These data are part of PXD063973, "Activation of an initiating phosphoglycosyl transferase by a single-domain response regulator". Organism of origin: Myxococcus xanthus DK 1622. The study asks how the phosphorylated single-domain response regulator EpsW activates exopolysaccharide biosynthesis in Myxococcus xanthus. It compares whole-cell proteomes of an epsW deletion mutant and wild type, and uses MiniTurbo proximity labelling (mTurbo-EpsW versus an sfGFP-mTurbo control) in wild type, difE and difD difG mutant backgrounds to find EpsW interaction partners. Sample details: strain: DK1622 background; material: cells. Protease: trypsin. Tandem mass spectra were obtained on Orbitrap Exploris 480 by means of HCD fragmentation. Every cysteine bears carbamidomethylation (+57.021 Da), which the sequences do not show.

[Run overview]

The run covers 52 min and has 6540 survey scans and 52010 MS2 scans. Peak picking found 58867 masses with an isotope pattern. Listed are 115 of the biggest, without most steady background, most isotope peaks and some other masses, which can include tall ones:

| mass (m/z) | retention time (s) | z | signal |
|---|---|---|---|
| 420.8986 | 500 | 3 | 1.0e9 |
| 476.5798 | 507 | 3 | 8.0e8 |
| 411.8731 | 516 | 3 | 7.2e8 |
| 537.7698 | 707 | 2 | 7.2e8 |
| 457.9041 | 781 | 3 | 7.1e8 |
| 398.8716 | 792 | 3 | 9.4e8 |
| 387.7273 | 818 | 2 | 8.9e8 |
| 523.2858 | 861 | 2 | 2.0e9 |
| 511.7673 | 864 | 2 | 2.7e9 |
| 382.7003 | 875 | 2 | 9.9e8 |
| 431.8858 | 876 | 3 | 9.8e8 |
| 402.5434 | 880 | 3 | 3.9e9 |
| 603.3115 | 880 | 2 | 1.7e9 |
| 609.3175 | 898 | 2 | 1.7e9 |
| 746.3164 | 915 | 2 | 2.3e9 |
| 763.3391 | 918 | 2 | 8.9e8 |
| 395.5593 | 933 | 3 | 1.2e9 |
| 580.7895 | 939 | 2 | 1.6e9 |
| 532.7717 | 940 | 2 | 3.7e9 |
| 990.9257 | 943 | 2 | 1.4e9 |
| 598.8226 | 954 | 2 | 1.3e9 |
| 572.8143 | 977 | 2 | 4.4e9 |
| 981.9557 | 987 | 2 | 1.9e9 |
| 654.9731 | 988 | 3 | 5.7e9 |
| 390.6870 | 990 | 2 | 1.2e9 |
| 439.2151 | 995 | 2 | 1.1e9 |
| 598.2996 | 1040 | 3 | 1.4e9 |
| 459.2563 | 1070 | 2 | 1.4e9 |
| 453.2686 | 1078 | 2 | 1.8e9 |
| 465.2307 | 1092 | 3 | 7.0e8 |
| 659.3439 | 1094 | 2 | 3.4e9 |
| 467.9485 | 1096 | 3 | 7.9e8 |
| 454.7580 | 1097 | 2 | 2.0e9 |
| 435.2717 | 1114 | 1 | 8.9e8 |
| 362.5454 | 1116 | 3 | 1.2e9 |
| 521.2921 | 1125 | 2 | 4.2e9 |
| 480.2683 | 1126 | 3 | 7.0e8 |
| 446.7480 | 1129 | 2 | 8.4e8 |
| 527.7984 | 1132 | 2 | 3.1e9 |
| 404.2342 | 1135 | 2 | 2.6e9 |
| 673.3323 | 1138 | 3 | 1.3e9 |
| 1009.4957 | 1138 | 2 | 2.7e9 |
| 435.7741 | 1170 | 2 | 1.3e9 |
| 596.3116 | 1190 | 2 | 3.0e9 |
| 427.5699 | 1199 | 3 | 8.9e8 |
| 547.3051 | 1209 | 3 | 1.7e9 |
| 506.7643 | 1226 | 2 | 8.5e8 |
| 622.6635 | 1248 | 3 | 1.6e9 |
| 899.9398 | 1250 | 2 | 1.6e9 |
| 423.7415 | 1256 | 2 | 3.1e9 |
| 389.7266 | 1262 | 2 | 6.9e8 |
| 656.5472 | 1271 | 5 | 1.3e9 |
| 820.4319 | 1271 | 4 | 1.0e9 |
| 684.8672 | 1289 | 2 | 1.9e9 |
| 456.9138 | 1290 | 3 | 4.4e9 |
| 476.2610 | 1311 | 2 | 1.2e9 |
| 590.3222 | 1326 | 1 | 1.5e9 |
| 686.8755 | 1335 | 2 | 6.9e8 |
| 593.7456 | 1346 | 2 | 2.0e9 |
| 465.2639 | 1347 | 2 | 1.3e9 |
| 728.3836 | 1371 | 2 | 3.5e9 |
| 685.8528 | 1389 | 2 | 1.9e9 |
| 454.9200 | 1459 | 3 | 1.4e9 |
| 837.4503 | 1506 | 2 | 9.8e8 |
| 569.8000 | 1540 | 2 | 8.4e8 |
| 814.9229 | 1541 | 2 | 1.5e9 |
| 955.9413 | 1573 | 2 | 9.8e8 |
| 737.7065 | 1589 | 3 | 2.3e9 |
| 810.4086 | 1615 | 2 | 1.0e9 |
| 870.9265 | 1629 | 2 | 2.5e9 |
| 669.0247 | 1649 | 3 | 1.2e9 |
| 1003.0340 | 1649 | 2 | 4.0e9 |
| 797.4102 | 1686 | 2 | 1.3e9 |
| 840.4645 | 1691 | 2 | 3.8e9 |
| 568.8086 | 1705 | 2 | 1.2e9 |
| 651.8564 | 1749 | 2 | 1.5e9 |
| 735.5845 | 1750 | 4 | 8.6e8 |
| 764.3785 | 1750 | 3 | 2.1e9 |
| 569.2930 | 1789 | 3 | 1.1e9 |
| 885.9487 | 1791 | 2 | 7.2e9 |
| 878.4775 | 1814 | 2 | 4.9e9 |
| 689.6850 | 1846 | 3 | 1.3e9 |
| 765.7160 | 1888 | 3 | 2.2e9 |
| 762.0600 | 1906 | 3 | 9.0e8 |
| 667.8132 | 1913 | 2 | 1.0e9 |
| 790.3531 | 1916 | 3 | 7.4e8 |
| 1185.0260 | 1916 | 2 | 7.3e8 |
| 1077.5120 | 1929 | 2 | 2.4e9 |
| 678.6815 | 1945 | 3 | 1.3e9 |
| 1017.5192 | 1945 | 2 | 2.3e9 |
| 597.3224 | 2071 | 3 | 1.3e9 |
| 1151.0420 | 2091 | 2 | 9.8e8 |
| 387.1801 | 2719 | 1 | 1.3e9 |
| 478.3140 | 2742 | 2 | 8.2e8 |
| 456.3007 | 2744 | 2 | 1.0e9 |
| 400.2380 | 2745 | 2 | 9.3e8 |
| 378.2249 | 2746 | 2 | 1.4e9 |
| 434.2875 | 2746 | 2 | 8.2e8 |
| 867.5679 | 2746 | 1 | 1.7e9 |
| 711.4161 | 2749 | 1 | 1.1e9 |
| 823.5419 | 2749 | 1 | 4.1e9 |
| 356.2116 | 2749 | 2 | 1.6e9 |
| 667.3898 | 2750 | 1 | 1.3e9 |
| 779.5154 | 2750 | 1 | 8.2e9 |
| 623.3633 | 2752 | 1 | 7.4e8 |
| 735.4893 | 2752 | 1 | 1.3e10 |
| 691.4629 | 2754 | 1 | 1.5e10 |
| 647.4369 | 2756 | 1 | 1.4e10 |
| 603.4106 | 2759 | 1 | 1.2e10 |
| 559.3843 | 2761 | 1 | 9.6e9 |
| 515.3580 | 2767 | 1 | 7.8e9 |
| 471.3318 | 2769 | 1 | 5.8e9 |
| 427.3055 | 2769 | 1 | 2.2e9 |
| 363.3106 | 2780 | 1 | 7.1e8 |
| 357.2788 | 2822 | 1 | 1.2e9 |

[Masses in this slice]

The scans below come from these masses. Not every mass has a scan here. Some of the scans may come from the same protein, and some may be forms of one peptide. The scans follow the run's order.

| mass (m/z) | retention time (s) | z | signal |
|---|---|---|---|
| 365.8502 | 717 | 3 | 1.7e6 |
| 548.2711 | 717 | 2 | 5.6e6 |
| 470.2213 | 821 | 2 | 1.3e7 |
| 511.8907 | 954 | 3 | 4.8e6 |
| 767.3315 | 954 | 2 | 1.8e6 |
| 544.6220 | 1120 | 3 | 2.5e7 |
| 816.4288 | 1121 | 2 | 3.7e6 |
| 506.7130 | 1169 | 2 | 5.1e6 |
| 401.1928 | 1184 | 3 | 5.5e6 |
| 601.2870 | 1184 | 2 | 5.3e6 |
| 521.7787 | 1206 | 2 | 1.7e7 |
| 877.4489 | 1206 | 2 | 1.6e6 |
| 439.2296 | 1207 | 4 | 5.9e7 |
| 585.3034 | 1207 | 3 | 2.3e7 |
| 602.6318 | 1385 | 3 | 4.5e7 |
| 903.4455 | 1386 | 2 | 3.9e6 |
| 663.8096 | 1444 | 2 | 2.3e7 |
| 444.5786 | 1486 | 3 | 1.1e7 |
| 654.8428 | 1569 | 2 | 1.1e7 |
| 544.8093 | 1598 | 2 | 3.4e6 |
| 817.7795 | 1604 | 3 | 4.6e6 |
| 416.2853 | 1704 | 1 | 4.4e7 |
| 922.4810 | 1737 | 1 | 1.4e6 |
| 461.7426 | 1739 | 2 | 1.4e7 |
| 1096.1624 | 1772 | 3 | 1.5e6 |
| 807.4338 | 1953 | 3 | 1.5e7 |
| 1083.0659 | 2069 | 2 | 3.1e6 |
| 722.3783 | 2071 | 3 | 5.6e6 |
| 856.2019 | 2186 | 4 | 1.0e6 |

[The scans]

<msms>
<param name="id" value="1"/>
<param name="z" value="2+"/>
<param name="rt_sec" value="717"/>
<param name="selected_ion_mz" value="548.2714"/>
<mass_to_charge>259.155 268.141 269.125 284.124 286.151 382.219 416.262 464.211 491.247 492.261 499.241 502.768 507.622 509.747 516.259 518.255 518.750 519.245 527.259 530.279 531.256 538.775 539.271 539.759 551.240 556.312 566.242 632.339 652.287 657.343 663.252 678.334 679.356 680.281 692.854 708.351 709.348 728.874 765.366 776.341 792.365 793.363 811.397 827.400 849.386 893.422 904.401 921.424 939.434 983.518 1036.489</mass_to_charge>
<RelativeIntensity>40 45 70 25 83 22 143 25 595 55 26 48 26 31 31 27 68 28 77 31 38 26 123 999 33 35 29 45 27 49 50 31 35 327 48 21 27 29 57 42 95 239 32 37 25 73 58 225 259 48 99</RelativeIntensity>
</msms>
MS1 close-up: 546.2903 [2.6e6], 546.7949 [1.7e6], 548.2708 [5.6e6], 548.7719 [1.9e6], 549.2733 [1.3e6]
Peaks accounted for:
  286.151 y(2)-NH3
  416.262 y(3)
  464.211 b(3)
  539.271 precursor-H2O++
  539.759 precursor-NH3++
  551.240 b(4)
  632.339 y(5)
  652.287 a(5)
  663.252 b(5)-NH3
  680.281 b(5)
  765.366 a(6)
  776.341 b(6)-NH3
  792.365 y(6)
  793.363 b(6)
  904.401 b(7)-NH3
  921.424 b(7)
  939.434 y(7)
Shortlist:
1. RFCSELQR	0.99
Source protein: Non-ribosomal peptide synthase (MXAN_4598, Q1D3K7)

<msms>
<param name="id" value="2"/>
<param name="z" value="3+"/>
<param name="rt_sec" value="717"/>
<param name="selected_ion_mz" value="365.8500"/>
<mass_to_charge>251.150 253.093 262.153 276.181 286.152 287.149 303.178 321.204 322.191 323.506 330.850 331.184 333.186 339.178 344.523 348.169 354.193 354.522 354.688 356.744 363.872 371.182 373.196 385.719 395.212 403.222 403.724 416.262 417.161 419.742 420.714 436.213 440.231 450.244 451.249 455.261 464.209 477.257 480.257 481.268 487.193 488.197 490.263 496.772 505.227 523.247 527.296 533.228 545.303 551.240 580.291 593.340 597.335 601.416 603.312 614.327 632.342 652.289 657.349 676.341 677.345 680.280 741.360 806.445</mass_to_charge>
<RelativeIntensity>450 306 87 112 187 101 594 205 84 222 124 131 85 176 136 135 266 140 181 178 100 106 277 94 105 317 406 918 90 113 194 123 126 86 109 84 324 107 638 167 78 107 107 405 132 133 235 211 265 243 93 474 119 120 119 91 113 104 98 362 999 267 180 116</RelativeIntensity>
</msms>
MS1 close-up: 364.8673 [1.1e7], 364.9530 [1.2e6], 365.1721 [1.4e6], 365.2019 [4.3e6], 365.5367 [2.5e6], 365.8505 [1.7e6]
Same neutral mass as scan 1, at another charge and at about the same time. Recurring here: that scan's b(3), b(4), b(5), y(3) and y(5).
Peaks accounted for:
  276.181 a(2)
  286.152 y(2)-NH3
  287.149 b(2)-NH3
  303.178 y(2)
  416.262 y(3)
  436.213 a(3)
  464.209 b(3)
  523.247 a(4)
  527.296 y(4)-H2O
  533.228 b(4)-H2O
  545.303 y(4)
  551.240 b(4)
  614.327 y(5)-H2O
  632.342 y(5)
  652.289 a(5)
  680.280 b(5)
Shortlist:
1. RFCSELQR	0.99
Source protein: Non-ribosomal peptide synthase (MXAN_4598, Q1D3K7)

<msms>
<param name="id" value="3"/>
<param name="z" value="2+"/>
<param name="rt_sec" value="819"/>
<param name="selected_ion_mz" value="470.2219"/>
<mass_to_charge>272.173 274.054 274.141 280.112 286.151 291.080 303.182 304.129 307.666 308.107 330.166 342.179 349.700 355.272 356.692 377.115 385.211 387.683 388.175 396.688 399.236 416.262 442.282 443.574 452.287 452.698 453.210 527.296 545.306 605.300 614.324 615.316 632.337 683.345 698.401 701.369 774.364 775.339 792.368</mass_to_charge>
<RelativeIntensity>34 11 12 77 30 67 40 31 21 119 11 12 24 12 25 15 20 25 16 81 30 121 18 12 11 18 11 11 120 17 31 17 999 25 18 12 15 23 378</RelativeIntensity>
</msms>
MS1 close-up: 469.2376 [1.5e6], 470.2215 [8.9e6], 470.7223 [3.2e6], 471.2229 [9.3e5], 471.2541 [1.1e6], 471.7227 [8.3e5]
Compared with scan 2, this peptide measures about 156.10 Da lighter. Shared peaks include that scan's y(2), y(3), y(4) and y(5). Moved by the same mass: scan 2's b(3) to 308.107 (b(2) here).
Peaks accounted for:
  280.112 a(2)
  286.151 y(2)-NH3
  303.182 y(2)
  307.666 y(5)-H2O++
  308.107 b(2)
  330.166 internal SEL
  377.115 internal CSE
  387.683 y(6)-H2O++
  388.175 y(6)-NH3++
  396.688 y(6)++
  399.236 y(3)-NH3
  416.262 y(3)
  527.296 y(4)-H2O
  545.306 y(4)
  614.324 y(5)-H2O
  615.316 y(5)-NH3
  632.337 y(5)
  774.364 y(6)-H2O
  775.339 y(6)-NH3
  792.368 y(6)
Shortlist:
1. FCSELQR	0.99
Source protein: Non-ribosomal peptide synthase (MXAN_4598, Q1D3K7)

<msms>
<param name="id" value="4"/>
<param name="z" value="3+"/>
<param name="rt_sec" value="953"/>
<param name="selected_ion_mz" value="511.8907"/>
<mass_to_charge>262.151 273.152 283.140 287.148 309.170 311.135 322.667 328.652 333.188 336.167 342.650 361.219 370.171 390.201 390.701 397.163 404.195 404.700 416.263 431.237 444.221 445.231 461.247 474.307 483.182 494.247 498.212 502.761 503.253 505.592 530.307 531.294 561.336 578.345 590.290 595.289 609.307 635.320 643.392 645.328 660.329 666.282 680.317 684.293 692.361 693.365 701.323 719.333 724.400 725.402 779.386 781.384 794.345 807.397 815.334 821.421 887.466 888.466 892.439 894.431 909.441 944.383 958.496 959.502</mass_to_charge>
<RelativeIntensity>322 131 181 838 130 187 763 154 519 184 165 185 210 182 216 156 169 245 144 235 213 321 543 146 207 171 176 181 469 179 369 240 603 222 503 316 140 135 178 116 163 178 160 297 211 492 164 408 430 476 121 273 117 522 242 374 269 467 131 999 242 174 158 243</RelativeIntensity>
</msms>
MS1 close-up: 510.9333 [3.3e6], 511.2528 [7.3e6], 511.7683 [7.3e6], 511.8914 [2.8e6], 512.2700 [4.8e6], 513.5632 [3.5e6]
Peaks accounted for:
  262.151 y(2)
  333.188 y(3)
  342.650 b(5)++
  397.163 b(3)
  444.221 y(4)-NH3
  461.247 y(4)
  498.212 b(4)
  590.290 y(5)
  666.282 b(5)-H2O
  684.293 b(5)
  701.323 y(6)-H2O
  719.333 y(6)
  815.334 b(6)
  944.383 b(7)
Shortlist:
1. CVHTWMEEQASR	0.99
Source protein: Non-ribosomal peptide synthase (MXAN_4598, Q1D3K7)
Another precursor seems to contribute: HVAHQAYYSLVSR, 3+, precursor 510.93. Ions: y(3) 361.219, b(4) 445.231, y(4) 474.307, y(5) 561.336, y(6) 724.400, y(7) 887.466, y(8) 958.496

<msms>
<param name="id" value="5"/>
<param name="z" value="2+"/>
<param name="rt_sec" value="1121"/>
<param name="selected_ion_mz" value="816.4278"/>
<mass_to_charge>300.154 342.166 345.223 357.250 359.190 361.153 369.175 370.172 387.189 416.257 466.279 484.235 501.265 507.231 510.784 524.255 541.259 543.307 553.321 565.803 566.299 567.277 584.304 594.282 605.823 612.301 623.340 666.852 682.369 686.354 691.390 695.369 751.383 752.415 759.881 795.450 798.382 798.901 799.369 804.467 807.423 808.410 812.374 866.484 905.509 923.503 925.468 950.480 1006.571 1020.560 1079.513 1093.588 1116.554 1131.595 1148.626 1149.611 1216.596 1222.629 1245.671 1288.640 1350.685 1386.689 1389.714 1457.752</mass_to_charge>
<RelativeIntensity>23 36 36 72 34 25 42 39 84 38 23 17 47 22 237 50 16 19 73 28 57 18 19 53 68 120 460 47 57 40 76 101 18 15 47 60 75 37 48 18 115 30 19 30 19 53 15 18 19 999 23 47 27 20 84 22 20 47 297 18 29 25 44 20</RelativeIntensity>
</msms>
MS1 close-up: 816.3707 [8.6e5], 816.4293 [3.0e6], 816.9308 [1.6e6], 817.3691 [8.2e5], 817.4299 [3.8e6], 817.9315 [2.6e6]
Peaks accounted for:
  300.154 b(3)
  345.223 y(3)
  359.190 a(4)
  369.175 b(4)-H2O
  370.172 internal GSPQ
  387.189 b(4)
  416.257 y(4)
  484.235 b(5)
  510.784 y(10)++
  553.321 y(5)
  565.803 y(11)-H2O++
  566.299 y(11)-NH3++
  584.304 a(6)
  594.282 b(6)-H2O
  612.301 b(6)
  623.340 y(12)++
  666.852 y(13)++
  682.369 y(6)
  686.354 y(14)-H2O++
  695.369 y(14)++
  751.383 y(15)-NH3++
  759.881 y(15)++
  795.450 y(7)
  807.423 precursor-H2O++
  866.484 y(8)
  905.509 y(9)-H2O
  923.503 y(9)
  950.480 b(10)
  1020.560 y(10)
  1131.595 y(11)-NH3
  1148.626 y(11)
  1216.596 b(12)
  1245.671 y(12)
  1386.689 b(14)
  1389.714 y(14)
  1457.752 b(15)
Shortlist:
1. LEGSPQPGALEHAVAR	0.99
Source protein: Non-ribosomal peptide synthase (MXAN_4598, Q1D3K7)

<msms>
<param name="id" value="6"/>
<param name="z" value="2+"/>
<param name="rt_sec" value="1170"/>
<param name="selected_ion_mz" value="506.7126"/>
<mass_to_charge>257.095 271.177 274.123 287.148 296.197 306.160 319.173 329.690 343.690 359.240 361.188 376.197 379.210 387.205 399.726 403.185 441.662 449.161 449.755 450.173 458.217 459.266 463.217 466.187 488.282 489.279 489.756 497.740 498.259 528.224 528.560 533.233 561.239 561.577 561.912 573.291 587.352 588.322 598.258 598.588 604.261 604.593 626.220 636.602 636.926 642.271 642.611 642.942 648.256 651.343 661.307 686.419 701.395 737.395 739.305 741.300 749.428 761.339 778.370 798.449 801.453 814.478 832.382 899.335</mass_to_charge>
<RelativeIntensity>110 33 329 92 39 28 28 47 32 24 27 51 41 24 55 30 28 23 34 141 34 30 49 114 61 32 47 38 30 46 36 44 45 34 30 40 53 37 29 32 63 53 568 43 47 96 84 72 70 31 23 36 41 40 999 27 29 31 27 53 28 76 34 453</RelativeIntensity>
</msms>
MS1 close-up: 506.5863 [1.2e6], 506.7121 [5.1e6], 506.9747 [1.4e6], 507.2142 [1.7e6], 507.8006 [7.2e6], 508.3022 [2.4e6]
Peaks accounted for:
  274.123 b(2)
  306.160 y(2)
  387.205 b(3)
  441.662 y(6)-NH3++
  449.161 y(3)-NH3
  450.173 y(6)++
  466.187 y(3)
  626.220 y(4)
  739.305 y(5)
  899.335 y(6)
Shortlist:
1. LCLCCMR	0.99
Source protein: Non-ribosomal peptide synthase (MXAN_4598, Q1D3K7)
Another precursor seems to contribute: NPDVVELAR, 2+, precursor 506.77. Ions: y(3) 359.240, y(4) 488.282, y(5) 587.352, y(6) 686.419

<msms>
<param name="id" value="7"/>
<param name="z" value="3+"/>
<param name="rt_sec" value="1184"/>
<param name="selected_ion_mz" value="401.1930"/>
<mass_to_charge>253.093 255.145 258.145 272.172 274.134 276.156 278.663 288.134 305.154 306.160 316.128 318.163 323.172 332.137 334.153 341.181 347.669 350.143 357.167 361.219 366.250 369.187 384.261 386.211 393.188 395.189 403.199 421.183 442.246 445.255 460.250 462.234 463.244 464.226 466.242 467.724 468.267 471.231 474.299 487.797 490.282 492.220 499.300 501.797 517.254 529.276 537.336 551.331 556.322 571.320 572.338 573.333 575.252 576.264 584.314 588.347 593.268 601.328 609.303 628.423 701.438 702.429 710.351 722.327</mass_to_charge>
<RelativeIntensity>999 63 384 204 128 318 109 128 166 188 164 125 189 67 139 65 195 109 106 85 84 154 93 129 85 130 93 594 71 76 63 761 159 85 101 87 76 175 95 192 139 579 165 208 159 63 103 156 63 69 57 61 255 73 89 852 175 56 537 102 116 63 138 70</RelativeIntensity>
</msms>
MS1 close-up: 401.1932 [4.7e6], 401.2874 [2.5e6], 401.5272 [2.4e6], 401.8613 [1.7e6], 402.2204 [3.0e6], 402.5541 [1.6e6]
Peaks accounted for:
  253.093 b(2)
  258.145 y(2)-H2O
  276.156 y(2)
  288.134 b(6)-H2O++
  305.154 y(4)++
  306.160 internal FW-CO
  316.128 internal WE
  332.137 b(3)-H2O
  334.153 internal FW
  341.181 internal PAAT
  350.143 b(3)
  393.188 a(4)
  395.189 precursor-H2O+++
  421.183 b(4)
  462.234 y(3)
  464.226 a(5)
  466.242 y(8)-H2O++
  492.220 b(5)
  575.252 b(6)-H2O
  593.268 b(6)
  609.303 y(4)
  710.351 y(5)
  722.327 b(7)-H2O
Shortlist:
1. DHPAATFWEK	0.99
Source protein: Non-ribosomal peptide synthase (MXAN_4598, Q1D3K7)

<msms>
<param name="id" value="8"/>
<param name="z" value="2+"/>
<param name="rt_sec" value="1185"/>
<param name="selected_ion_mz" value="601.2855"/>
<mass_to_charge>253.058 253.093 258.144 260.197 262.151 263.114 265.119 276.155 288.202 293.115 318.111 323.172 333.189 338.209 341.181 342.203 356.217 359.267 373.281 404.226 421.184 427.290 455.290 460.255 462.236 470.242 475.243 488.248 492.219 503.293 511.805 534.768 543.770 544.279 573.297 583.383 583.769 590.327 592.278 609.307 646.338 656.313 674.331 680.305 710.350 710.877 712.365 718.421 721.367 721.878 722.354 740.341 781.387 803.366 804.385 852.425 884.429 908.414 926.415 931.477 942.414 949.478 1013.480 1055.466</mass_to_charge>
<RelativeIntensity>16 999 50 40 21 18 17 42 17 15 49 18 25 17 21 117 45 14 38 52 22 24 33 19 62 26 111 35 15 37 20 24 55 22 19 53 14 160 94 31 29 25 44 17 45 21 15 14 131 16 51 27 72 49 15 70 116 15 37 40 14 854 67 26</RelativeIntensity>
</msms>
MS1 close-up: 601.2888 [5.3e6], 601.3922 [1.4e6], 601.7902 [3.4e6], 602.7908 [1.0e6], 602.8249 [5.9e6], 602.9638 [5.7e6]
Same neutral mass as scan 7, at another charge and at about the same time. Shared peaks include that scan's b(2), b(4), b(5), y(2), y(3), y(4) and y(5).
Peaks accounted for:
  253.093 b(2)
  258.144 y(2)-H2O
  276.155 y(2)
  341.181 internal PAAT
  421.184 b(4)
  462.236 y(3)
  475.243 y(8)++
  488.248 internal PAATF
  492.219 b(5)
  534.768 y(9)-H2O++
  543.770 y(9)++
  592.278 precursor-H2O++
  609.307 y(4)
  674.331 internal PAATFW
  710.350 y(5)
  740.341 b(7)
  781.387 y(6)
  852.425 y(7)
  908.414 b(8)-H2O
  926.415 b(8)
  931.477 y(8)-H2O
  949.478 y(8)
  1055.466 b(9)
Shortlist:
1. DHPAATFWEK	0.99
Source protein: Non-ribosomal peptide synthase (MXAN_4598, Q1D3K7)

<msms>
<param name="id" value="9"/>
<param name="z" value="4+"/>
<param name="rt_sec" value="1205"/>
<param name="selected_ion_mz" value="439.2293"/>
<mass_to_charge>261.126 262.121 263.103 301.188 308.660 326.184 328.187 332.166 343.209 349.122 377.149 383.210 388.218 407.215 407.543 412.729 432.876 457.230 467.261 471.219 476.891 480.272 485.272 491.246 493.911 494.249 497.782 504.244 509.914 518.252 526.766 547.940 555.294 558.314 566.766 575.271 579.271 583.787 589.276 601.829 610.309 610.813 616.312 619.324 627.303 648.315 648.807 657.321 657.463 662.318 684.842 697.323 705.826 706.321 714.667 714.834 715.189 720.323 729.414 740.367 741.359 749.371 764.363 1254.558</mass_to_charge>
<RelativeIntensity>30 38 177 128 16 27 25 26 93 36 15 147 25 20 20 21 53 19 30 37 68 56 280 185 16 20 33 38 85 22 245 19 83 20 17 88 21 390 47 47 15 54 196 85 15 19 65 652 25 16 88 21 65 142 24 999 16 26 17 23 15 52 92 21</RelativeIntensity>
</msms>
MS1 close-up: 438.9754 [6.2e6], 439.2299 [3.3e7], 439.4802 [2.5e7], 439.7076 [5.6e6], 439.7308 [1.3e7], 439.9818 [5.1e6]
Peaks accounted for:
  262.121 internal FN
  263.103 internal DF
  326.184 y(3)-NH3
  328.187 internal LVD
  343.209 y(3)
  383.210 y(6)++
  476.891 y(12)+++
  480.272 y(4)
  491.246 y(8)++
  509.914 y(13)+++
  518.252 y(9)-NH3++
  526.766 y(9)++
  575.271 y(10)-NH3++
  583.787 y(10)++
  648.315 y(11)-H2O++
  648.807 y(11)-NH3++
  657.321 y(11)++
  705.826 y(12)-H2O++
  706.321 y(12)-NH3++
  714.834 y(12)++
  764.363 y(13)++
Shortlist:
1. LLVDFNATDREHPAR	0.99
Source protein: Non-ribosomal peptide synthase (MXAN_4598, Q1D3K7)

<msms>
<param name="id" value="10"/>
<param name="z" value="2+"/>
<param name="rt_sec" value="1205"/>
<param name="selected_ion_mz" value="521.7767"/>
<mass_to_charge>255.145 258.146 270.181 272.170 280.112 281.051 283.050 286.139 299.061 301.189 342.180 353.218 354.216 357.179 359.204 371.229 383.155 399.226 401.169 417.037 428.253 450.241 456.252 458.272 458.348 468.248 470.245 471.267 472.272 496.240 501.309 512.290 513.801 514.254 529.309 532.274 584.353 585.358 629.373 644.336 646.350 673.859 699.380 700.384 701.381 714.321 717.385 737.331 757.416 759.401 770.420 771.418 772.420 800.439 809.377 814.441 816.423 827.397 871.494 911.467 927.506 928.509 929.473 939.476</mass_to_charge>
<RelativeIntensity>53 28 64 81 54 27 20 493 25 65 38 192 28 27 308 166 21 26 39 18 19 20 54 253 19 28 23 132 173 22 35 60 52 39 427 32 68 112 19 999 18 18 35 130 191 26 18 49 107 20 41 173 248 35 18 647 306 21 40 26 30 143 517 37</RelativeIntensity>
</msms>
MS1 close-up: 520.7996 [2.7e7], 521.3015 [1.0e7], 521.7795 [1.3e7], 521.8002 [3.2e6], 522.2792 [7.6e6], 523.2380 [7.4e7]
Peaks accounted for:
  255.145 y(2)-NH3
  258.146 a(3)
  272.170 y(2)
  286.139 b(3)
  342.180 y(3)-NH3
  357.179 internal GLDA
  359.204 y(3)
  371.229 a(4)
  399.226 b(4)
  401.169 internal DGLD
  458.272 y(4)
  496.240 b(5)-H2O
  514.254 b(5)
  529.309 y(5)
  644.336 y(6)
  757.416 y(7)
  814.441 y(8)
  929.473 y(9)
Shortlist:
1. LDGLDAVSPR	0.90
Source protein: Non-ribosomal peptide synthase (MXAN_4598, Q1D3K7)
Another precursor seems to contribute: LGVADLPAQR, 2+, precursor 520.30. Ions: b(3) 270.181, y(4) 471.267, y(5) 584.353, y(6) 699.380, y(7) 770.420

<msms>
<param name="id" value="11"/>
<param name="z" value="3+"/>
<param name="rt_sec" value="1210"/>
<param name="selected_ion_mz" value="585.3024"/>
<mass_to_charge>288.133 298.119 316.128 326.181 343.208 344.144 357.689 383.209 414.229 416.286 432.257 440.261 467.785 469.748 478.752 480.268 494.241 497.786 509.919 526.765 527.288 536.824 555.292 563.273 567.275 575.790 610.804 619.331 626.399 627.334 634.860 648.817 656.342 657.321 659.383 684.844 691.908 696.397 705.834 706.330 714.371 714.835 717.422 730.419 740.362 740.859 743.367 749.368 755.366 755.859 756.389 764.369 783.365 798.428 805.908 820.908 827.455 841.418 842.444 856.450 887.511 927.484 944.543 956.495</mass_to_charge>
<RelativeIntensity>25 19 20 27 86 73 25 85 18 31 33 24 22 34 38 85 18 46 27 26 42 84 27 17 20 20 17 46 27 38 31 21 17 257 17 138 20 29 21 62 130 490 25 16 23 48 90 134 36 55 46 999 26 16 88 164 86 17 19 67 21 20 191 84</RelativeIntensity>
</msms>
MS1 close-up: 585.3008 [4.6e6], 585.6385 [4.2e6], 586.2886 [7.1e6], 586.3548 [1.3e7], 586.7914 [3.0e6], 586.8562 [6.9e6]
Same neutral mass as scan 9, in a different charge state and at about the same time. Shared peaks include scan 9's y(3), y(4), y(6)++, y(9)++, y(11)++, y(12)++ and y(13)++.
Peaks accounted for:
  326.181 y(3)-NH3
  343.208 y(3)
  383.209 y(6)++
  480.268 y(4)
  526.765 y(9)++
  657.321 y(11)++
  705.834 y(12)-H2O++
  714.835 y(12)++
  755.366 y(13)-H2O++
  755.859 y(13)-NH3++
  756.389 b(7)-NH3
  764.369 y(13)++
  820.908 y(14)++
  856.450 b(8)-H2O
Shortlist:
1. LLVDFNATDREHPAR	0.99
Source protein: Non-ribosomal peptide synthase (MXAN_4598, Q1D3K7)

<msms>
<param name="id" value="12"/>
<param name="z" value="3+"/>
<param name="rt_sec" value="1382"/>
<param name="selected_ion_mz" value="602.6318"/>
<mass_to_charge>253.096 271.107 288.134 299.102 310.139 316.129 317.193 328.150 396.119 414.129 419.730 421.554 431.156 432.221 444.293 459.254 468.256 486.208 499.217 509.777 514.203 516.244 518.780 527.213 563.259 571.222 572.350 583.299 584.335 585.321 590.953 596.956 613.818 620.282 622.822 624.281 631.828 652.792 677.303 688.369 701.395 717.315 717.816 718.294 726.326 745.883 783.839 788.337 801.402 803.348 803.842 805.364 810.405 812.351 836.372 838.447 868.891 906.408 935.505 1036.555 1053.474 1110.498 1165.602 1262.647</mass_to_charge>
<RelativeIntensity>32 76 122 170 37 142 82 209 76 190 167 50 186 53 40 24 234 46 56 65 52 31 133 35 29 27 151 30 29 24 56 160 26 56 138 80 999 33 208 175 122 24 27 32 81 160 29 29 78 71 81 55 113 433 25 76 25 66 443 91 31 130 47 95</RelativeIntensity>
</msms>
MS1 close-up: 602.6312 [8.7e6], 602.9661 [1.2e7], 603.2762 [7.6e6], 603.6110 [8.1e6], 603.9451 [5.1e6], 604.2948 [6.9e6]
Peaks accounted for:
  288.134 a(2)
  310.139 internal PET-H2O
  316.129 b(2)
  328.150 internal PET
  419.730 y(8)++
  431.156 b(3)
  444.293 y(4)
  459.254 y(9)-H2O++
  468.256 y(9)++
  509.777 y(10)-H2O++
  518.780 y(10)++
  572.350 y(6)
  583.299 y(11)++
  596.956 precursor-NH3+++
  622.822 y(12)-H2O++
  631.828 y(12)++
  688.369 y(13)++
  701.395 y(7)
  745.883 y(14)++
  801.402 y(15)-H2O++
  810.405 y(15)++
  838.447 y(8)
  935.505 y(9)
  1036.555 y(10)
  1165.602 y(11)
  1262.647 y(12)
Shortlist:
1. WEDLPETPHEGAGVLR	0.99
Source protein: Non-ribosomal peptide synthase (MXAN_4598, Q1D3K7)

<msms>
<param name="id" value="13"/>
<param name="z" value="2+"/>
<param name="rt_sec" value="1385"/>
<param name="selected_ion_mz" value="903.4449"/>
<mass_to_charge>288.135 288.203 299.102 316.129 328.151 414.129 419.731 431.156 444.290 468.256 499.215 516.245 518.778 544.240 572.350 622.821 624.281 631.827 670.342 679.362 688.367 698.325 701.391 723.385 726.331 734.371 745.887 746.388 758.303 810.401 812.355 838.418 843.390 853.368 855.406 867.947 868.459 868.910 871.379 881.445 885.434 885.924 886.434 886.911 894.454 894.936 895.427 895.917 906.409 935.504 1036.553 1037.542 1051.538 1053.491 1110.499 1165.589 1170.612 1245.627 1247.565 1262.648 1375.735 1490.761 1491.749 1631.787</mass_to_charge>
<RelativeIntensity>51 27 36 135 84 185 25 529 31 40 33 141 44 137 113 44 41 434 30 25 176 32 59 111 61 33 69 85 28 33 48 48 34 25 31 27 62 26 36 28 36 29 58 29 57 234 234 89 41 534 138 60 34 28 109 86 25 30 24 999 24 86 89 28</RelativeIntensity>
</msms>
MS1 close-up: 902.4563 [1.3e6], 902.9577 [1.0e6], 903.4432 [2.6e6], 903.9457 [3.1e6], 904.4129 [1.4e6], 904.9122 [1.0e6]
The same neutral mass as scan 12, at another charge and at about the same time. The peaks in common include that scan's y(10), y(10)++, y(11), y(12), y(12)++, y(13)++, y(14)++ and y(15)++.
Peaks accounted for:
  288.135 a(2)
  288.203 y(2)
  316.129 b(2)
  328.151 internal PET
  419.731 y(8)++
  431.156 b(3)
  444.290 y(4)
  468.256 y(9)++
  516.245 a(4)
  518.778 y(10)++
  544.240 b(4)
  572.350 y(6)
  622.821 y(12)-H2O++
  631.827 y(12)++
  679.362 y(13)-H2O++
  688.367 y(13)++
  701.391 y(7)
  745.887 y(14)++
  746.388 y(14)++ 13C
  810.401 y(15)++
  843.390 a(7)
  853.368 b(7)-H2O
  871.379 b(7)
  894.936 precursor-NH3++
  935.504 y(9)
  1036.553 y(10)
  1165.589 y(11)
  1245.627 y(12)-NH3
  1262.648 y(12)
  1375.735 y(13)
  1490.761 y(14)
  1631.787 b(15)
Shortlist:
1. WEDLPETPHEGAGVLR	0.99
Source protein: Non-ribosomal peptide synthase (MXAN_4598, Q1D3K7)

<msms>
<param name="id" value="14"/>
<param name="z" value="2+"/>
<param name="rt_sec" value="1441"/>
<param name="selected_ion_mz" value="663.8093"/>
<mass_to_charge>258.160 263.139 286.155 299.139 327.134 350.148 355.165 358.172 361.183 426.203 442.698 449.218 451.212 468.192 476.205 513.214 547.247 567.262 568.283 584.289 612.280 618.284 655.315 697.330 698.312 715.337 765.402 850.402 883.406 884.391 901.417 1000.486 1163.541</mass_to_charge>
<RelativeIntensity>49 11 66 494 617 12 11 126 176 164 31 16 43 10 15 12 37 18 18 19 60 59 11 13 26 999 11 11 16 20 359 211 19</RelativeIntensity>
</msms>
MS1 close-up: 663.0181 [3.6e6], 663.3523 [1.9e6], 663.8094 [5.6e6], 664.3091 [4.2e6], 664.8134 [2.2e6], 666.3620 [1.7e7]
Peaks accounted for:
  258.160 internal VW-CO
  263.139 internal YV
  286.155 internal VW
  299.139 a(2)
  327.134 b(2)
  358.172 y(7)++
  361.183 y(3)
  426.203 b(3)
  442.698 y(8)-NH3++
  449.218 internal YVW
  451.212 y(8)++
  476.205 y(4)
  547.247 y(5)
  584.289 a(4)
  612.280 b(4)
  618.284 y(6)
  697.330 y(7)-H2O
  698.312 y(7)-NH3
  715.337 y(7)
  883.406 y(8)-H2O
  884.391 y(8)-NH3
  901.417 y(8)
  1000.486 y(9)
  1163.541 y(10)
Shortlist:
1. YYVWPAADGER	0.99
Source protein: Non-ribosomal peptide synthase (MXAN_4598, Q1D3K7)

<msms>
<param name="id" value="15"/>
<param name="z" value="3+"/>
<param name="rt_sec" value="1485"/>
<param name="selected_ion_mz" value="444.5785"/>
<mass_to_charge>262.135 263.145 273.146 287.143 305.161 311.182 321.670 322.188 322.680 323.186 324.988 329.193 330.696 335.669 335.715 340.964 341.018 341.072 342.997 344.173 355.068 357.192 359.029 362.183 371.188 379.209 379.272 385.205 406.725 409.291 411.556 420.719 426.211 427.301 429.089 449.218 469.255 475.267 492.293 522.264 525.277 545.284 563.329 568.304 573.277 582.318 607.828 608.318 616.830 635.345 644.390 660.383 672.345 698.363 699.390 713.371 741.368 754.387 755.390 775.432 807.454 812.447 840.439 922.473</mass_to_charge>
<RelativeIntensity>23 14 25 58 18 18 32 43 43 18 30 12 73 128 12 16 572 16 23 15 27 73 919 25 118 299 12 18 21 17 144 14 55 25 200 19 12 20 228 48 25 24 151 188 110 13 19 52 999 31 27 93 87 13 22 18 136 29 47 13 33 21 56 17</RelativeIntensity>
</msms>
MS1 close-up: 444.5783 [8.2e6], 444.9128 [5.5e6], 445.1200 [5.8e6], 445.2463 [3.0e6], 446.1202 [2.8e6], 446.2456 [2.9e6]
Peaks accounted for:
  263.145 b(5)++
  305.161 y(2)-NH3
  311.182 internal PGR
  322.188 y(2)
  330.696 y(6)++
  362.183 y(3)-NH3
  379.209 y(3)
  385.205 b(7)++
  411.556 y(11)+++
  420.719 b(8)++
  426.211 internal PGRD
  475.267 y(4)-NH3
  492.293 y(4)
  525.277 b(5)
  563.329 y(5)
  568.304 y(10)++
  573.277 internal PGRDF
  607.828 y(11)-H2O++
  608.318 y(11)-NH3++
  616.830 y(11)++
  660.383 y(6)
  672.345 b(6)
  807.454 y(7)
  812.447 a(8)
  840.439 b(8)
  922.473 y(8)
Shortlist:
1. VPGRDFPAIGFR	0.99
Source protein: Non-ribosomal peptide synthase (MXAN_4598, Q1D3K7)

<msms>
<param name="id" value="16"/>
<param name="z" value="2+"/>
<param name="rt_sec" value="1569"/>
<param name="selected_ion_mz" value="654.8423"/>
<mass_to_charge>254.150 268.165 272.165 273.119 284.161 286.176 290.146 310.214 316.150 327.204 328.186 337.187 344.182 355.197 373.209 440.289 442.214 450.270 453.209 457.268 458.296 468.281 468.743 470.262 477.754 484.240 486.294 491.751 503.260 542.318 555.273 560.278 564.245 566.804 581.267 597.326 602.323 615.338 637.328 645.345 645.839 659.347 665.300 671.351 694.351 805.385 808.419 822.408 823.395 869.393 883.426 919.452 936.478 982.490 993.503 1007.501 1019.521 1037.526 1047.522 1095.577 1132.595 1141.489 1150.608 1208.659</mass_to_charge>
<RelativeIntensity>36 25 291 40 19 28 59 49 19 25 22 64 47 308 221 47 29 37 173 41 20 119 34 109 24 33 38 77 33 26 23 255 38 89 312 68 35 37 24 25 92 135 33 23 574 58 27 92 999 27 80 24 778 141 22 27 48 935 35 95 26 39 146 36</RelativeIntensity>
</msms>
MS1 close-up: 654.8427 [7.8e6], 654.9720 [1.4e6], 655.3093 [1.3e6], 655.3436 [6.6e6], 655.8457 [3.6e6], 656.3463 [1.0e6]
Peaks accounted for:
  254.150 b(3)-H2O
  268.165 internal ALT-H2O
  273.119 y(2)-NH3
  286.176 internal ALT
  290.146 y(2)
  344.182 internal TLE
  355.197 b(4)-H2O
  373.209 b(4)
  453.209 y(3)
  457.268 internal LTLE
  458.296 a(5)
  468.281 b(5)-H2O
  468.743 y(7)++
  486.294 b(5)
  564.245 y(4)-NH3
  566.804 y(9)-H2O++
  581.267 y(4)
  597.326 b(6)-H2O
  602.323 y(10)-H2O++
  615.338 b(6)
  645.839 precursor-H2O++
  694.351 y(5)
  805.385 y(6)-H2O
  823.395 y(6)
  919.452 y(7)-NH3
  936.478 y(7)
  1037.526 y(8)
  1132.595 y(9)-H2O
  1150.608 y(9)
Shortlist:
1. SALTLELQYDR	0.99
Source protein: Non-ribosomal peptide synthase (MXAN_4598, Q1D3K7)
Another precursor seems to contribute: NAHSATTWSGQYVGGAEAR, 3+, precursor 654.97. Ions: y(5) 503.260, y(6) 560.278, y(7) 659.347, y(8) 822.408, b(8) 869.393

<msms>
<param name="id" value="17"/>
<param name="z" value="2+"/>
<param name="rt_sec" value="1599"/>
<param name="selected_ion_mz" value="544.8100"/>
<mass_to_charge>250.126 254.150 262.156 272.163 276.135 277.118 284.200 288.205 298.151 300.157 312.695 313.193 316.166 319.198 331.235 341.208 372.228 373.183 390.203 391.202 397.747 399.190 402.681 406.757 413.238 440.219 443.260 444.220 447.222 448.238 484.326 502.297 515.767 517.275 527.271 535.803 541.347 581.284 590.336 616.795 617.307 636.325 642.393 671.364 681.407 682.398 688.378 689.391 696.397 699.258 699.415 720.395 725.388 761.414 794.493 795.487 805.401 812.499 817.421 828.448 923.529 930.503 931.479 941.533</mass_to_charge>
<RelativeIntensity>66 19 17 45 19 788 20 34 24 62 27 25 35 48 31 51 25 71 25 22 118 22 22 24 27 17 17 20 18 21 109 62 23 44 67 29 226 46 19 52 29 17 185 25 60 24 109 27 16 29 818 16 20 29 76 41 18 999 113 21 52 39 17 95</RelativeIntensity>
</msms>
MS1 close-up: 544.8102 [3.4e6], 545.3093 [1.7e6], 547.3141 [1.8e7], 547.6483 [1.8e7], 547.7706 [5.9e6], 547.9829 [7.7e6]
Peaks accounted for:
  254.150 internal GPV
  272.163 internal LGT
  277.118 b(2)
  288.205 y(2)
  300.157 internal ELG
  312.695 y(6)-H2O++
  341.208 y(7)-H2O++
  390.203 b(3)
  397.747 y(8)-H2O++
  406.757 y(8)++
  447.222 b(4)
  484.326 y(4)
  535.803 precursor-H2O++
  541.347 y(5)
  642.393 y(6)
  681.407 y(7)-H2O
  699.415 y(7)
  794.493 y(8)-H2O
  812.499 y(8)
  923.529 y(9)-H2O
  941.533 y(9)
Shortlist:
1. FELGTGPVLR	0.99
Source protein: Non-ribosomal peptide synthase (MXAN_4598, Q1D3K7)

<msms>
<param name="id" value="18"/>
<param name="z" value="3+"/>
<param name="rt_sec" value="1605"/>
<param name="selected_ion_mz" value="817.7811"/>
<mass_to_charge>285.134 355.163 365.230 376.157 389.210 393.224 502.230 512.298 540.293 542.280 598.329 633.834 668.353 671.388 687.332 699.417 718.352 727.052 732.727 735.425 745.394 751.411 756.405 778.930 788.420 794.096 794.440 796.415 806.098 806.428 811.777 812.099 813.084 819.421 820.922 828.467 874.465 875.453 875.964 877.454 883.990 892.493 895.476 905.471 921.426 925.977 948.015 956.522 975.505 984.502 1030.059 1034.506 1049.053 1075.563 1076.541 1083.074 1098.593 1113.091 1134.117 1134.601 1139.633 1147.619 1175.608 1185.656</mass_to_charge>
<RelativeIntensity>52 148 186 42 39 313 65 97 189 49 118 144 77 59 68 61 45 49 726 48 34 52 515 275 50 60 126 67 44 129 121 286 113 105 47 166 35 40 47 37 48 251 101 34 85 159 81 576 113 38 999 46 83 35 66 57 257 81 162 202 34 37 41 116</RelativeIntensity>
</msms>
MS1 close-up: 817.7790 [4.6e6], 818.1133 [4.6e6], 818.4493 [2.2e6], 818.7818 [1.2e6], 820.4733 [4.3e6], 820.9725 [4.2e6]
Peaks accounted for:
  285.134 internal HF
  365.230 a(4)
  393.224 b(4)
  512.298 a(5)
  540.293 b(5)
  633.834 b(11)++
  668.353 b(6)
  671.388 y(12)++
  699.417 y(7)
  732.727 y(19)+++
  735.425 y(13)++
  756.405 y(20)+++
  778.930 y(14)++
  794.096 y(21)+++
  796.415 b(7)
  811.777 precursor-H2O+++
  812.099 precursor-NH3+++
  828.467 y(15)++
  877.454 b(8)-H2O
  883.990 y(16)-NH3++
  892.493 y(16)++
  895.476 b(8)
  905.471 b(16)++
  948.015 y(17)-NH3++
  956.522 y(17)++
  975.505 b(18)-H2O++
  984.502 b(18)++
  1030.059 y(18)++
  1098.593 y(19)++
  1134.117 y(20)++
  1185.656 y(11)
Shortlist:
1. ALAHFQQVSQRPFELGTGPVLR	0.99
Source protein: Non-ribosomal peptide synthase (MXAN_4598, Q1D3K7)

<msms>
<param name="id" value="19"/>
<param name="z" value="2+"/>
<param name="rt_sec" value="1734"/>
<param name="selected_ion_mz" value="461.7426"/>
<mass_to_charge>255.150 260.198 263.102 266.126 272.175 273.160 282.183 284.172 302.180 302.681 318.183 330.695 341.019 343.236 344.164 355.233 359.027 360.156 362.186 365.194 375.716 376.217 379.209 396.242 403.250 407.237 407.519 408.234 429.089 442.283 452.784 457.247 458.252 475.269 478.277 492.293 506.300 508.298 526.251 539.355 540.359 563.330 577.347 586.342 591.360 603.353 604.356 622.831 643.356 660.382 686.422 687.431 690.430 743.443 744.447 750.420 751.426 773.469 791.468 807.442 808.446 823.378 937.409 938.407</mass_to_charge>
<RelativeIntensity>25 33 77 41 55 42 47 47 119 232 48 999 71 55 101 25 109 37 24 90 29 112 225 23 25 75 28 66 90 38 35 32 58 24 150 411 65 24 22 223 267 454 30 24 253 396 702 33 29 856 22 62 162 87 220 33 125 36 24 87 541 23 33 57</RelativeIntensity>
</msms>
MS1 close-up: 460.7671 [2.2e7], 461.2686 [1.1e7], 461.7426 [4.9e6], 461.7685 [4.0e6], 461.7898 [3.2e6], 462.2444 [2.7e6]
Compared with scan 15, this peptide measures about 409.24 Da lighter. The peaks in common include that scan's y(3), y(4), y(5), y(6) and y(6)++. Moved by the same mass: scan 15's b(6) to 263.102 (b(2) here).
Peaks accounted for:
  263.102 b(2)
  282.183 internal PAI
  318.183 internal IGF
  330.695 y(6)++
  360.156 b(3)
  362.186 y(3)-NH3
  379.209 y(3)
  475.269 y(4)-NH3
  492.293 y(4)
  563.330 y(5)
  643.356 y(6)-NH3
  660.382 y(6)
Shortlist:
1. DFPAIGFR	0.99
Source protein: Non-ribosomal peptide synthase (MXAN_4598, Q1D3K7)

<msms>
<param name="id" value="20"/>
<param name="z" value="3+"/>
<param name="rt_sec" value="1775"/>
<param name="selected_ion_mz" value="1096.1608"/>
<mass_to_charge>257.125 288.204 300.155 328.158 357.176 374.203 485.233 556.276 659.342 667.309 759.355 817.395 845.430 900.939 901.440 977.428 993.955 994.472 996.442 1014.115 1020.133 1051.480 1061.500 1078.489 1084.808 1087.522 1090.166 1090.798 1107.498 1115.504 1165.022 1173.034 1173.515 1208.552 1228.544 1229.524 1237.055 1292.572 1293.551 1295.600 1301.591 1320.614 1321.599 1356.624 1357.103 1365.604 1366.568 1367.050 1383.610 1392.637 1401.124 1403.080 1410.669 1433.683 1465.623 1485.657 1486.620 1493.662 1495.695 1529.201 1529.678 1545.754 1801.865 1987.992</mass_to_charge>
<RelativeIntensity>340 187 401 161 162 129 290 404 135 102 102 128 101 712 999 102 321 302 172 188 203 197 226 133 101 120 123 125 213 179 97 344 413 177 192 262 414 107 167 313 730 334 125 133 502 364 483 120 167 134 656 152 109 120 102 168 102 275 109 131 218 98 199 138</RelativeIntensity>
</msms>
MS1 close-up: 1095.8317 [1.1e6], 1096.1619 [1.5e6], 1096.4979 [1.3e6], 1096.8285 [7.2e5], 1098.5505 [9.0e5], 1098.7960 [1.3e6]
Peaks accounted for:
  257.125 internal AGQ
  288.204 y(2)
  300.155 b(3)
  328.158 internal QAQ
  357.176 b(4)
  485.233 b(5)
  556.276 b(6)
  659.342 y(5)
  667.309 b(7)-NH3
  845.430 y(6)
  900.939 y(15)++
  901.440 y(15)++ 13C
  993.955 y(17)++
  1051.480 y(18)++
  1061.500 y(8)
  1090.166 precursor-NH3+++
  1115.504 y(19)++
  1173.034 y(20)++
  1208.552 y(9)
  1228.544 y(21)-NH3++
  1237.055 y(21)++
  1292.572 y(22)-H2O++
  1295.600 y(10)
  1301.591 y(22)++
  1356.624 y(23)-H2O++
  1357.103 y(23)-NH3++
  1365.604 y(23)++
  1392.637 y(24)-NH3++
  1401.124 y(24)++
  1493.662 y(26)++
  1529.201 y(27)++
  1545.754 y(12)
Shortlist:
1. DLAGQAQEQDQDGEPASHLSFSEWQNELR isolated at M+1	0.99
Source protein: Non-ribosomal peptide synthase (MXAN_4598, Q1D3K7)

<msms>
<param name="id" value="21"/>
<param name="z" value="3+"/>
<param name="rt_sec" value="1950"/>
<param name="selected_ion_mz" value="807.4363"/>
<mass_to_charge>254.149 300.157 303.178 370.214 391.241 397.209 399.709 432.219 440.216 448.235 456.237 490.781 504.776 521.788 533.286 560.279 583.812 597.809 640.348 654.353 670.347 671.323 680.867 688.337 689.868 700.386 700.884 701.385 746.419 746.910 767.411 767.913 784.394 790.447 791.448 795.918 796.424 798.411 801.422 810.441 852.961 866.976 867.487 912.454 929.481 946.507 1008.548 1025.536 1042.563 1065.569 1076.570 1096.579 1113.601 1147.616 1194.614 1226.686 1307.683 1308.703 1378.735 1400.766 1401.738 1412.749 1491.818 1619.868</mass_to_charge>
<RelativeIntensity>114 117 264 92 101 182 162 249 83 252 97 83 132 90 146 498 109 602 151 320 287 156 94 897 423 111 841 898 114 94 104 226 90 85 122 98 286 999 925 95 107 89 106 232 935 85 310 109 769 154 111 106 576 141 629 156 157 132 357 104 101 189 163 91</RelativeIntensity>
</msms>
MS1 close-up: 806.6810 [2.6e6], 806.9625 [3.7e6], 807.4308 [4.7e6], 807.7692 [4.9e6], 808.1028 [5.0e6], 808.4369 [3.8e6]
Peaks accounted for:
  300.157 internal LDA
  303.178 y(2)
  397.209 internal PLGE
  399.709 b(7)++
  432.219 y(3)
  448.235 b(8)++
  456.237 y(7)-H2O++
  504.776 b(9)++
  521.788 y(8)++
  533.286 b(10)++
  560.279 y(4)
  597.809 b(11)++
  654.353 b(12)++
  670.347 b(6)
  680.867 b(13)-H2O++
  688.337 y(5)
  689.868 b(13)++
  746.419 b(14)++
  784.394 y(6)-NH3
  798.411 b(7)
  801.422 y(6)
  810.441 b(15)++
  866.976 b(16)++
  912.454 y(7)-NH3
  929.481 y(7)
  1008.548 b(9)
  1025.536 y(8)-NH3
  1042.563 y(8)
  1065.569 b(10)
  1096.579 y(9)-NH3
  1113.601 y(9)
  1194.614 b(11)
  1226.686 y(10)
  1378.735 b(13)
  1412.749 y(12)
  1491.818 b(14)
  1619.868 b(15)
Shortlist:
1. VRLDADQPLGELALQLQQEQR	0.99
Source protein: Non-ribosomal peptide synthase (MXAN_4598, Q1D3K7)

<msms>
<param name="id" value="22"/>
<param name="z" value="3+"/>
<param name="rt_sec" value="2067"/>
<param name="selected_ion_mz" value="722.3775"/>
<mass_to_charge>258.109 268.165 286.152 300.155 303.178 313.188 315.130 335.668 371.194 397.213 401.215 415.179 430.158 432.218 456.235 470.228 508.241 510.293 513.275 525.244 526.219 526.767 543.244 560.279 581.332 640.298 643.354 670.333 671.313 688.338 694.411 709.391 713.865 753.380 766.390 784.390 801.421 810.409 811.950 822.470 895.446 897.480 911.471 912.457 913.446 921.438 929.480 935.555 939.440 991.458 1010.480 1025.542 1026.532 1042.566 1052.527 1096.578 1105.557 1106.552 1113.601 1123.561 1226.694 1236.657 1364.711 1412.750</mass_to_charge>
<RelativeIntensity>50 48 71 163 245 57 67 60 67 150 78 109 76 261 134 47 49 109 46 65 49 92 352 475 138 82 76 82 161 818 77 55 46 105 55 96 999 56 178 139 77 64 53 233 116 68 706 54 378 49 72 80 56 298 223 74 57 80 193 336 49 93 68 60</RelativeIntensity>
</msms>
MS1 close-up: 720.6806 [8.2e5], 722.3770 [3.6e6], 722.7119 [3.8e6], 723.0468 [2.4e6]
Compared with scan 21, this peptide measures about 255.18 Da lighter. Shared peaks include scan 21's y(4), y(5), y(6), y(7), y(8), y(9), y(10) and y(12). Moved by the same mass: scan 21's b(6) to 415.179 (b(4) here), b(7) to 543.244 (b(5) here), b(9) to 753.380 (b(7) here), b(10) to 810.409 (b(8) here), b(11) to 939.440 (b(9) here).
Peaks accounted for:
  258.109 internal QE
  268.165 internal PLG
  286.152 y(2)-NH3
  300.155 b(3)
  303.178 y(2)
  313.188 internal ALQ
  315.130 internal ADQ
  335.668 y(5)-H2O++
  371.194 internal GELA
  401.215 y(6)++
  415.179 b(4)
  430.158 internal DADQ
  432.218 y(3)
  456.235 y(7)-H2O++
  510.293 internal PLGEL
  513.275 y(8)-NH3++
  526.219 b(5)-NH3
  543.244 b(5)
  560.279 y(4)
  581.332 internal PLGELA
  640.298 b(6)
  670.333 y(5)-H2O
  671.313 y(5)-NH3
  688.338 y(5)
  753.380 b(7)
  784.390 y(6)-NH3
  801.421 y(6)
  810.409 b(8)
  811.950 y(14)++
  911.471 y(7)-H2O
  912.457 y(7)-NH3
  921.438 b(9)-H2O
  929.480 y(7)
  939.440 b(9)
  1025.542 y(8)-NH3
  1026.532 y(18)++
  1042.566 y(8)
  1052.527 b(10)
  1096.578 y(9)-NH3
  1105.557 b(11)-H2O
  1106.552 b(11)-NH3
  1113.601 y(9)
  1123.561 b(11)
  1226.694 y(10)
  1236.657 b(12)
  1364.711 b(13)
  1412.750 y(12)
Shortlist:
1. LDADQPLGELALQLQQEQR	0.99
Source protein: Non-ribosomal peptide synthase (MXAN_4598, Q1D3K7)

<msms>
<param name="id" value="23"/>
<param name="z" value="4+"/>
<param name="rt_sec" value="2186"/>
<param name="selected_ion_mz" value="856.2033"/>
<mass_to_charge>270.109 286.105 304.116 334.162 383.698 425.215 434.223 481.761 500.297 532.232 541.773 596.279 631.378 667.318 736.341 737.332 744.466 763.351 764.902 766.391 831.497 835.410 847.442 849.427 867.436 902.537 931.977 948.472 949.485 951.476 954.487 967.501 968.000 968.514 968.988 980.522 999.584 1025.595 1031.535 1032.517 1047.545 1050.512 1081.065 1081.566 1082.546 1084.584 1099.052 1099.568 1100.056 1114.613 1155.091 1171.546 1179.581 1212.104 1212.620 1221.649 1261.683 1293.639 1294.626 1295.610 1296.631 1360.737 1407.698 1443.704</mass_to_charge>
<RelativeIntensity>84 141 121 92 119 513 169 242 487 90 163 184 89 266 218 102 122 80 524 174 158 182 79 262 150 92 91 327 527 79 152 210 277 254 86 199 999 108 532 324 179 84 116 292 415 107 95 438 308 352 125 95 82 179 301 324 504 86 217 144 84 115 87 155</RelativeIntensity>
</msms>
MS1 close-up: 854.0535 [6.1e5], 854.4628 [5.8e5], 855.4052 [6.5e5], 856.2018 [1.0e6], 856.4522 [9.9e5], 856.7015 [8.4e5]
Peaks accounted for:
  334.162 b(8)++
  383.698 b(9)++
  425.215 b(10)-H2O++
  434.223 b(10)++
  481.761 b(11)-H2O++
  500.297 y(9)++
  596.279 b(7)
  631.378 y(5)
  667.318 b(8)
  744.466 y(6)
  766.391 b(9)
  831.497 y(7)
  849.427 b(10)-H2O
  867.436 b(10)
  902.537 y(8)
  931.977 b(19)++
  967.501 b(20)++
  968.000 b(20)++ 13C
  980.522 b(11)
  999.584 y(9)
  1031.535 b(21)++
  1081.065 b(22)++
  1081.566 b(22)++ 13C
  1114.613 y(10)
  1212.104 b(24)++
  1221.649 y(22)++
  1261.683 y(11)
  1360.737 y(12)
Shortlist:
1. HGTTAGAAVTLPFERPANAAQVFDPASLELTLR	0.99
Source protein: Non-ribosomal peptide synthase (MXAN_4598, Q1D3K7)

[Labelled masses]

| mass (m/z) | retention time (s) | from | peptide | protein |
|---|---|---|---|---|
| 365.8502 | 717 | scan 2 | RFCSELQR | Non-ribosomal peptide synthase (Q1D3K7) |
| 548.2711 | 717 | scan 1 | RFCSELQR | Non-ribosomal peptide synthase (Q1D3K7) |
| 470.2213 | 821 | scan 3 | FCSELQR | Non-ribosomal peptide synthase (Q1D3K7) |
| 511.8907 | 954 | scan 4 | CVHTWMEEQASR | Non-ribosomal peptide synthase (Q1D3K7) |
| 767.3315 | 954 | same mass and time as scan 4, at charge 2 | CVHTWMEEQASR | Non-ribosomal peptide synthase (Q1D3K7) |
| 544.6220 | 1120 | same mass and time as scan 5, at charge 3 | LEGSPQPGALEHAVAR | Non-ribosomal peptide synthase (Q1D3K7) |
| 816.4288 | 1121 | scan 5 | LEGSPQPGALEHAVAR | Non-ribosomal peptide synthase (Q1D3K7) |
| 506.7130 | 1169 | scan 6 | LCLCCMR | Non-ribosomal peptide synthase (Q1D3K7) |
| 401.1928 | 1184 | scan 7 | DHPAATFWEK | Non-ribosomal peptide synthase (Q1D3K7) |
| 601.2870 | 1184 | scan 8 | DHPAATFWEK | Non-ribosomal peptide synthase (Q1D3K7) |
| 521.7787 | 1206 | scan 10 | LDGLDAVSPR | Non-ribosomal peptide synthase (Q1D3K7) |
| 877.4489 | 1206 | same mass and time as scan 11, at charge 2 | LLVDFNATDREHPAR | Non-ribosomal peptide synthase (Q1D3K7) |
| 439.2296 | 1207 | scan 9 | LLVDFNATDREHPAR | Non-ribosomal peptide synthase (Q1D3K7) |
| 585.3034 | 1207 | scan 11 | LLVDFNATDREHPAR | Non-ribosomal peptide synthase (Q1D3K7) |
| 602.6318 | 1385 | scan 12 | WEDLPETPHEGAGVLR | Non-ribosomal peptide synthase (Q1D3K7) |
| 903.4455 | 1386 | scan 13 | WEDLPETPHEGAGVLR | Non-ribosomal peptide synthase (Q1D3K7) |
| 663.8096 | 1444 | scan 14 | YYVWPAADGER | Non-ribosomal peptide synthase (Q1D3K7) |
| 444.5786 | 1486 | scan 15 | VPGRDFPAIGFR | Non-ribosomal peptide synthase (Q1D3K7) |
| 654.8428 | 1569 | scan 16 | SALTLELQYDR | Non-ribosomal peptide synthase (Q1D3K7) |
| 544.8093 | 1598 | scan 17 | FELGTGPVLR | Non-ribosomal peptide synthase (Q1D3K7) |
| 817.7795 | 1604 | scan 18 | ALAHFQQVSQRPFELGTGPVLR | Non-ribosomal peptide synthase (Q1D3K7) |
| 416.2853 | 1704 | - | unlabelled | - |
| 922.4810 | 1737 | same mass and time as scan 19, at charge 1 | DFPAIGFR | Non-ribosomal peptide synthase (Q1D3K7) |
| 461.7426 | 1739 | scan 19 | DFPAIGFR | Non-ribosomal peptide synthase (Q1D3K7) |
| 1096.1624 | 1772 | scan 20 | DLAGQAQEQDQDGEPASHLSFSEWQNELR isolated at M+1 | Non-ribosomal peptide synthase (Q1D3K7) |
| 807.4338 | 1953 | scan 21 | VRLDADQPLGELALQLQQEQR | Non-ribosomal peptide synthase (Q1D3K7) |
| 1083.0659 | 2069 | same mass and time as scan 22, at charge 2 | LDADQPLGELALQLQQEQR | Non-ribosomal peptide synthase (Q1D3K7) |
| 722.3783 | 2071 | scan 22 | LDADQPLGELALQLQQEQR | Non-ribosomal peptide synthase (Q1D3K7) |
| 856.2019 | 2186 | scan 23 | HGTTAGAAVTLPFERPANAAQVFDPASLELTLR | Non-ribosomal peptide synthase (Q1D3K7) |

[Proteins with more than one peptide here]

- Scans 1, 2, 3, 4, 5, 6, 7, 8, 9, 10, 11, 12, 13, 14, 15, 16, 17, 18, 19, 20, 21, 22 and 23: 19 peptides of Non-ribosomal peptide synthase (MXAN_4598, Q1D3K7). These scans cover residues 33-48, 98-119, 148-184, 191-233, 301-321, 329-367, 380-386, 389-399, 429-438 and 443-469 of its 1515 residues.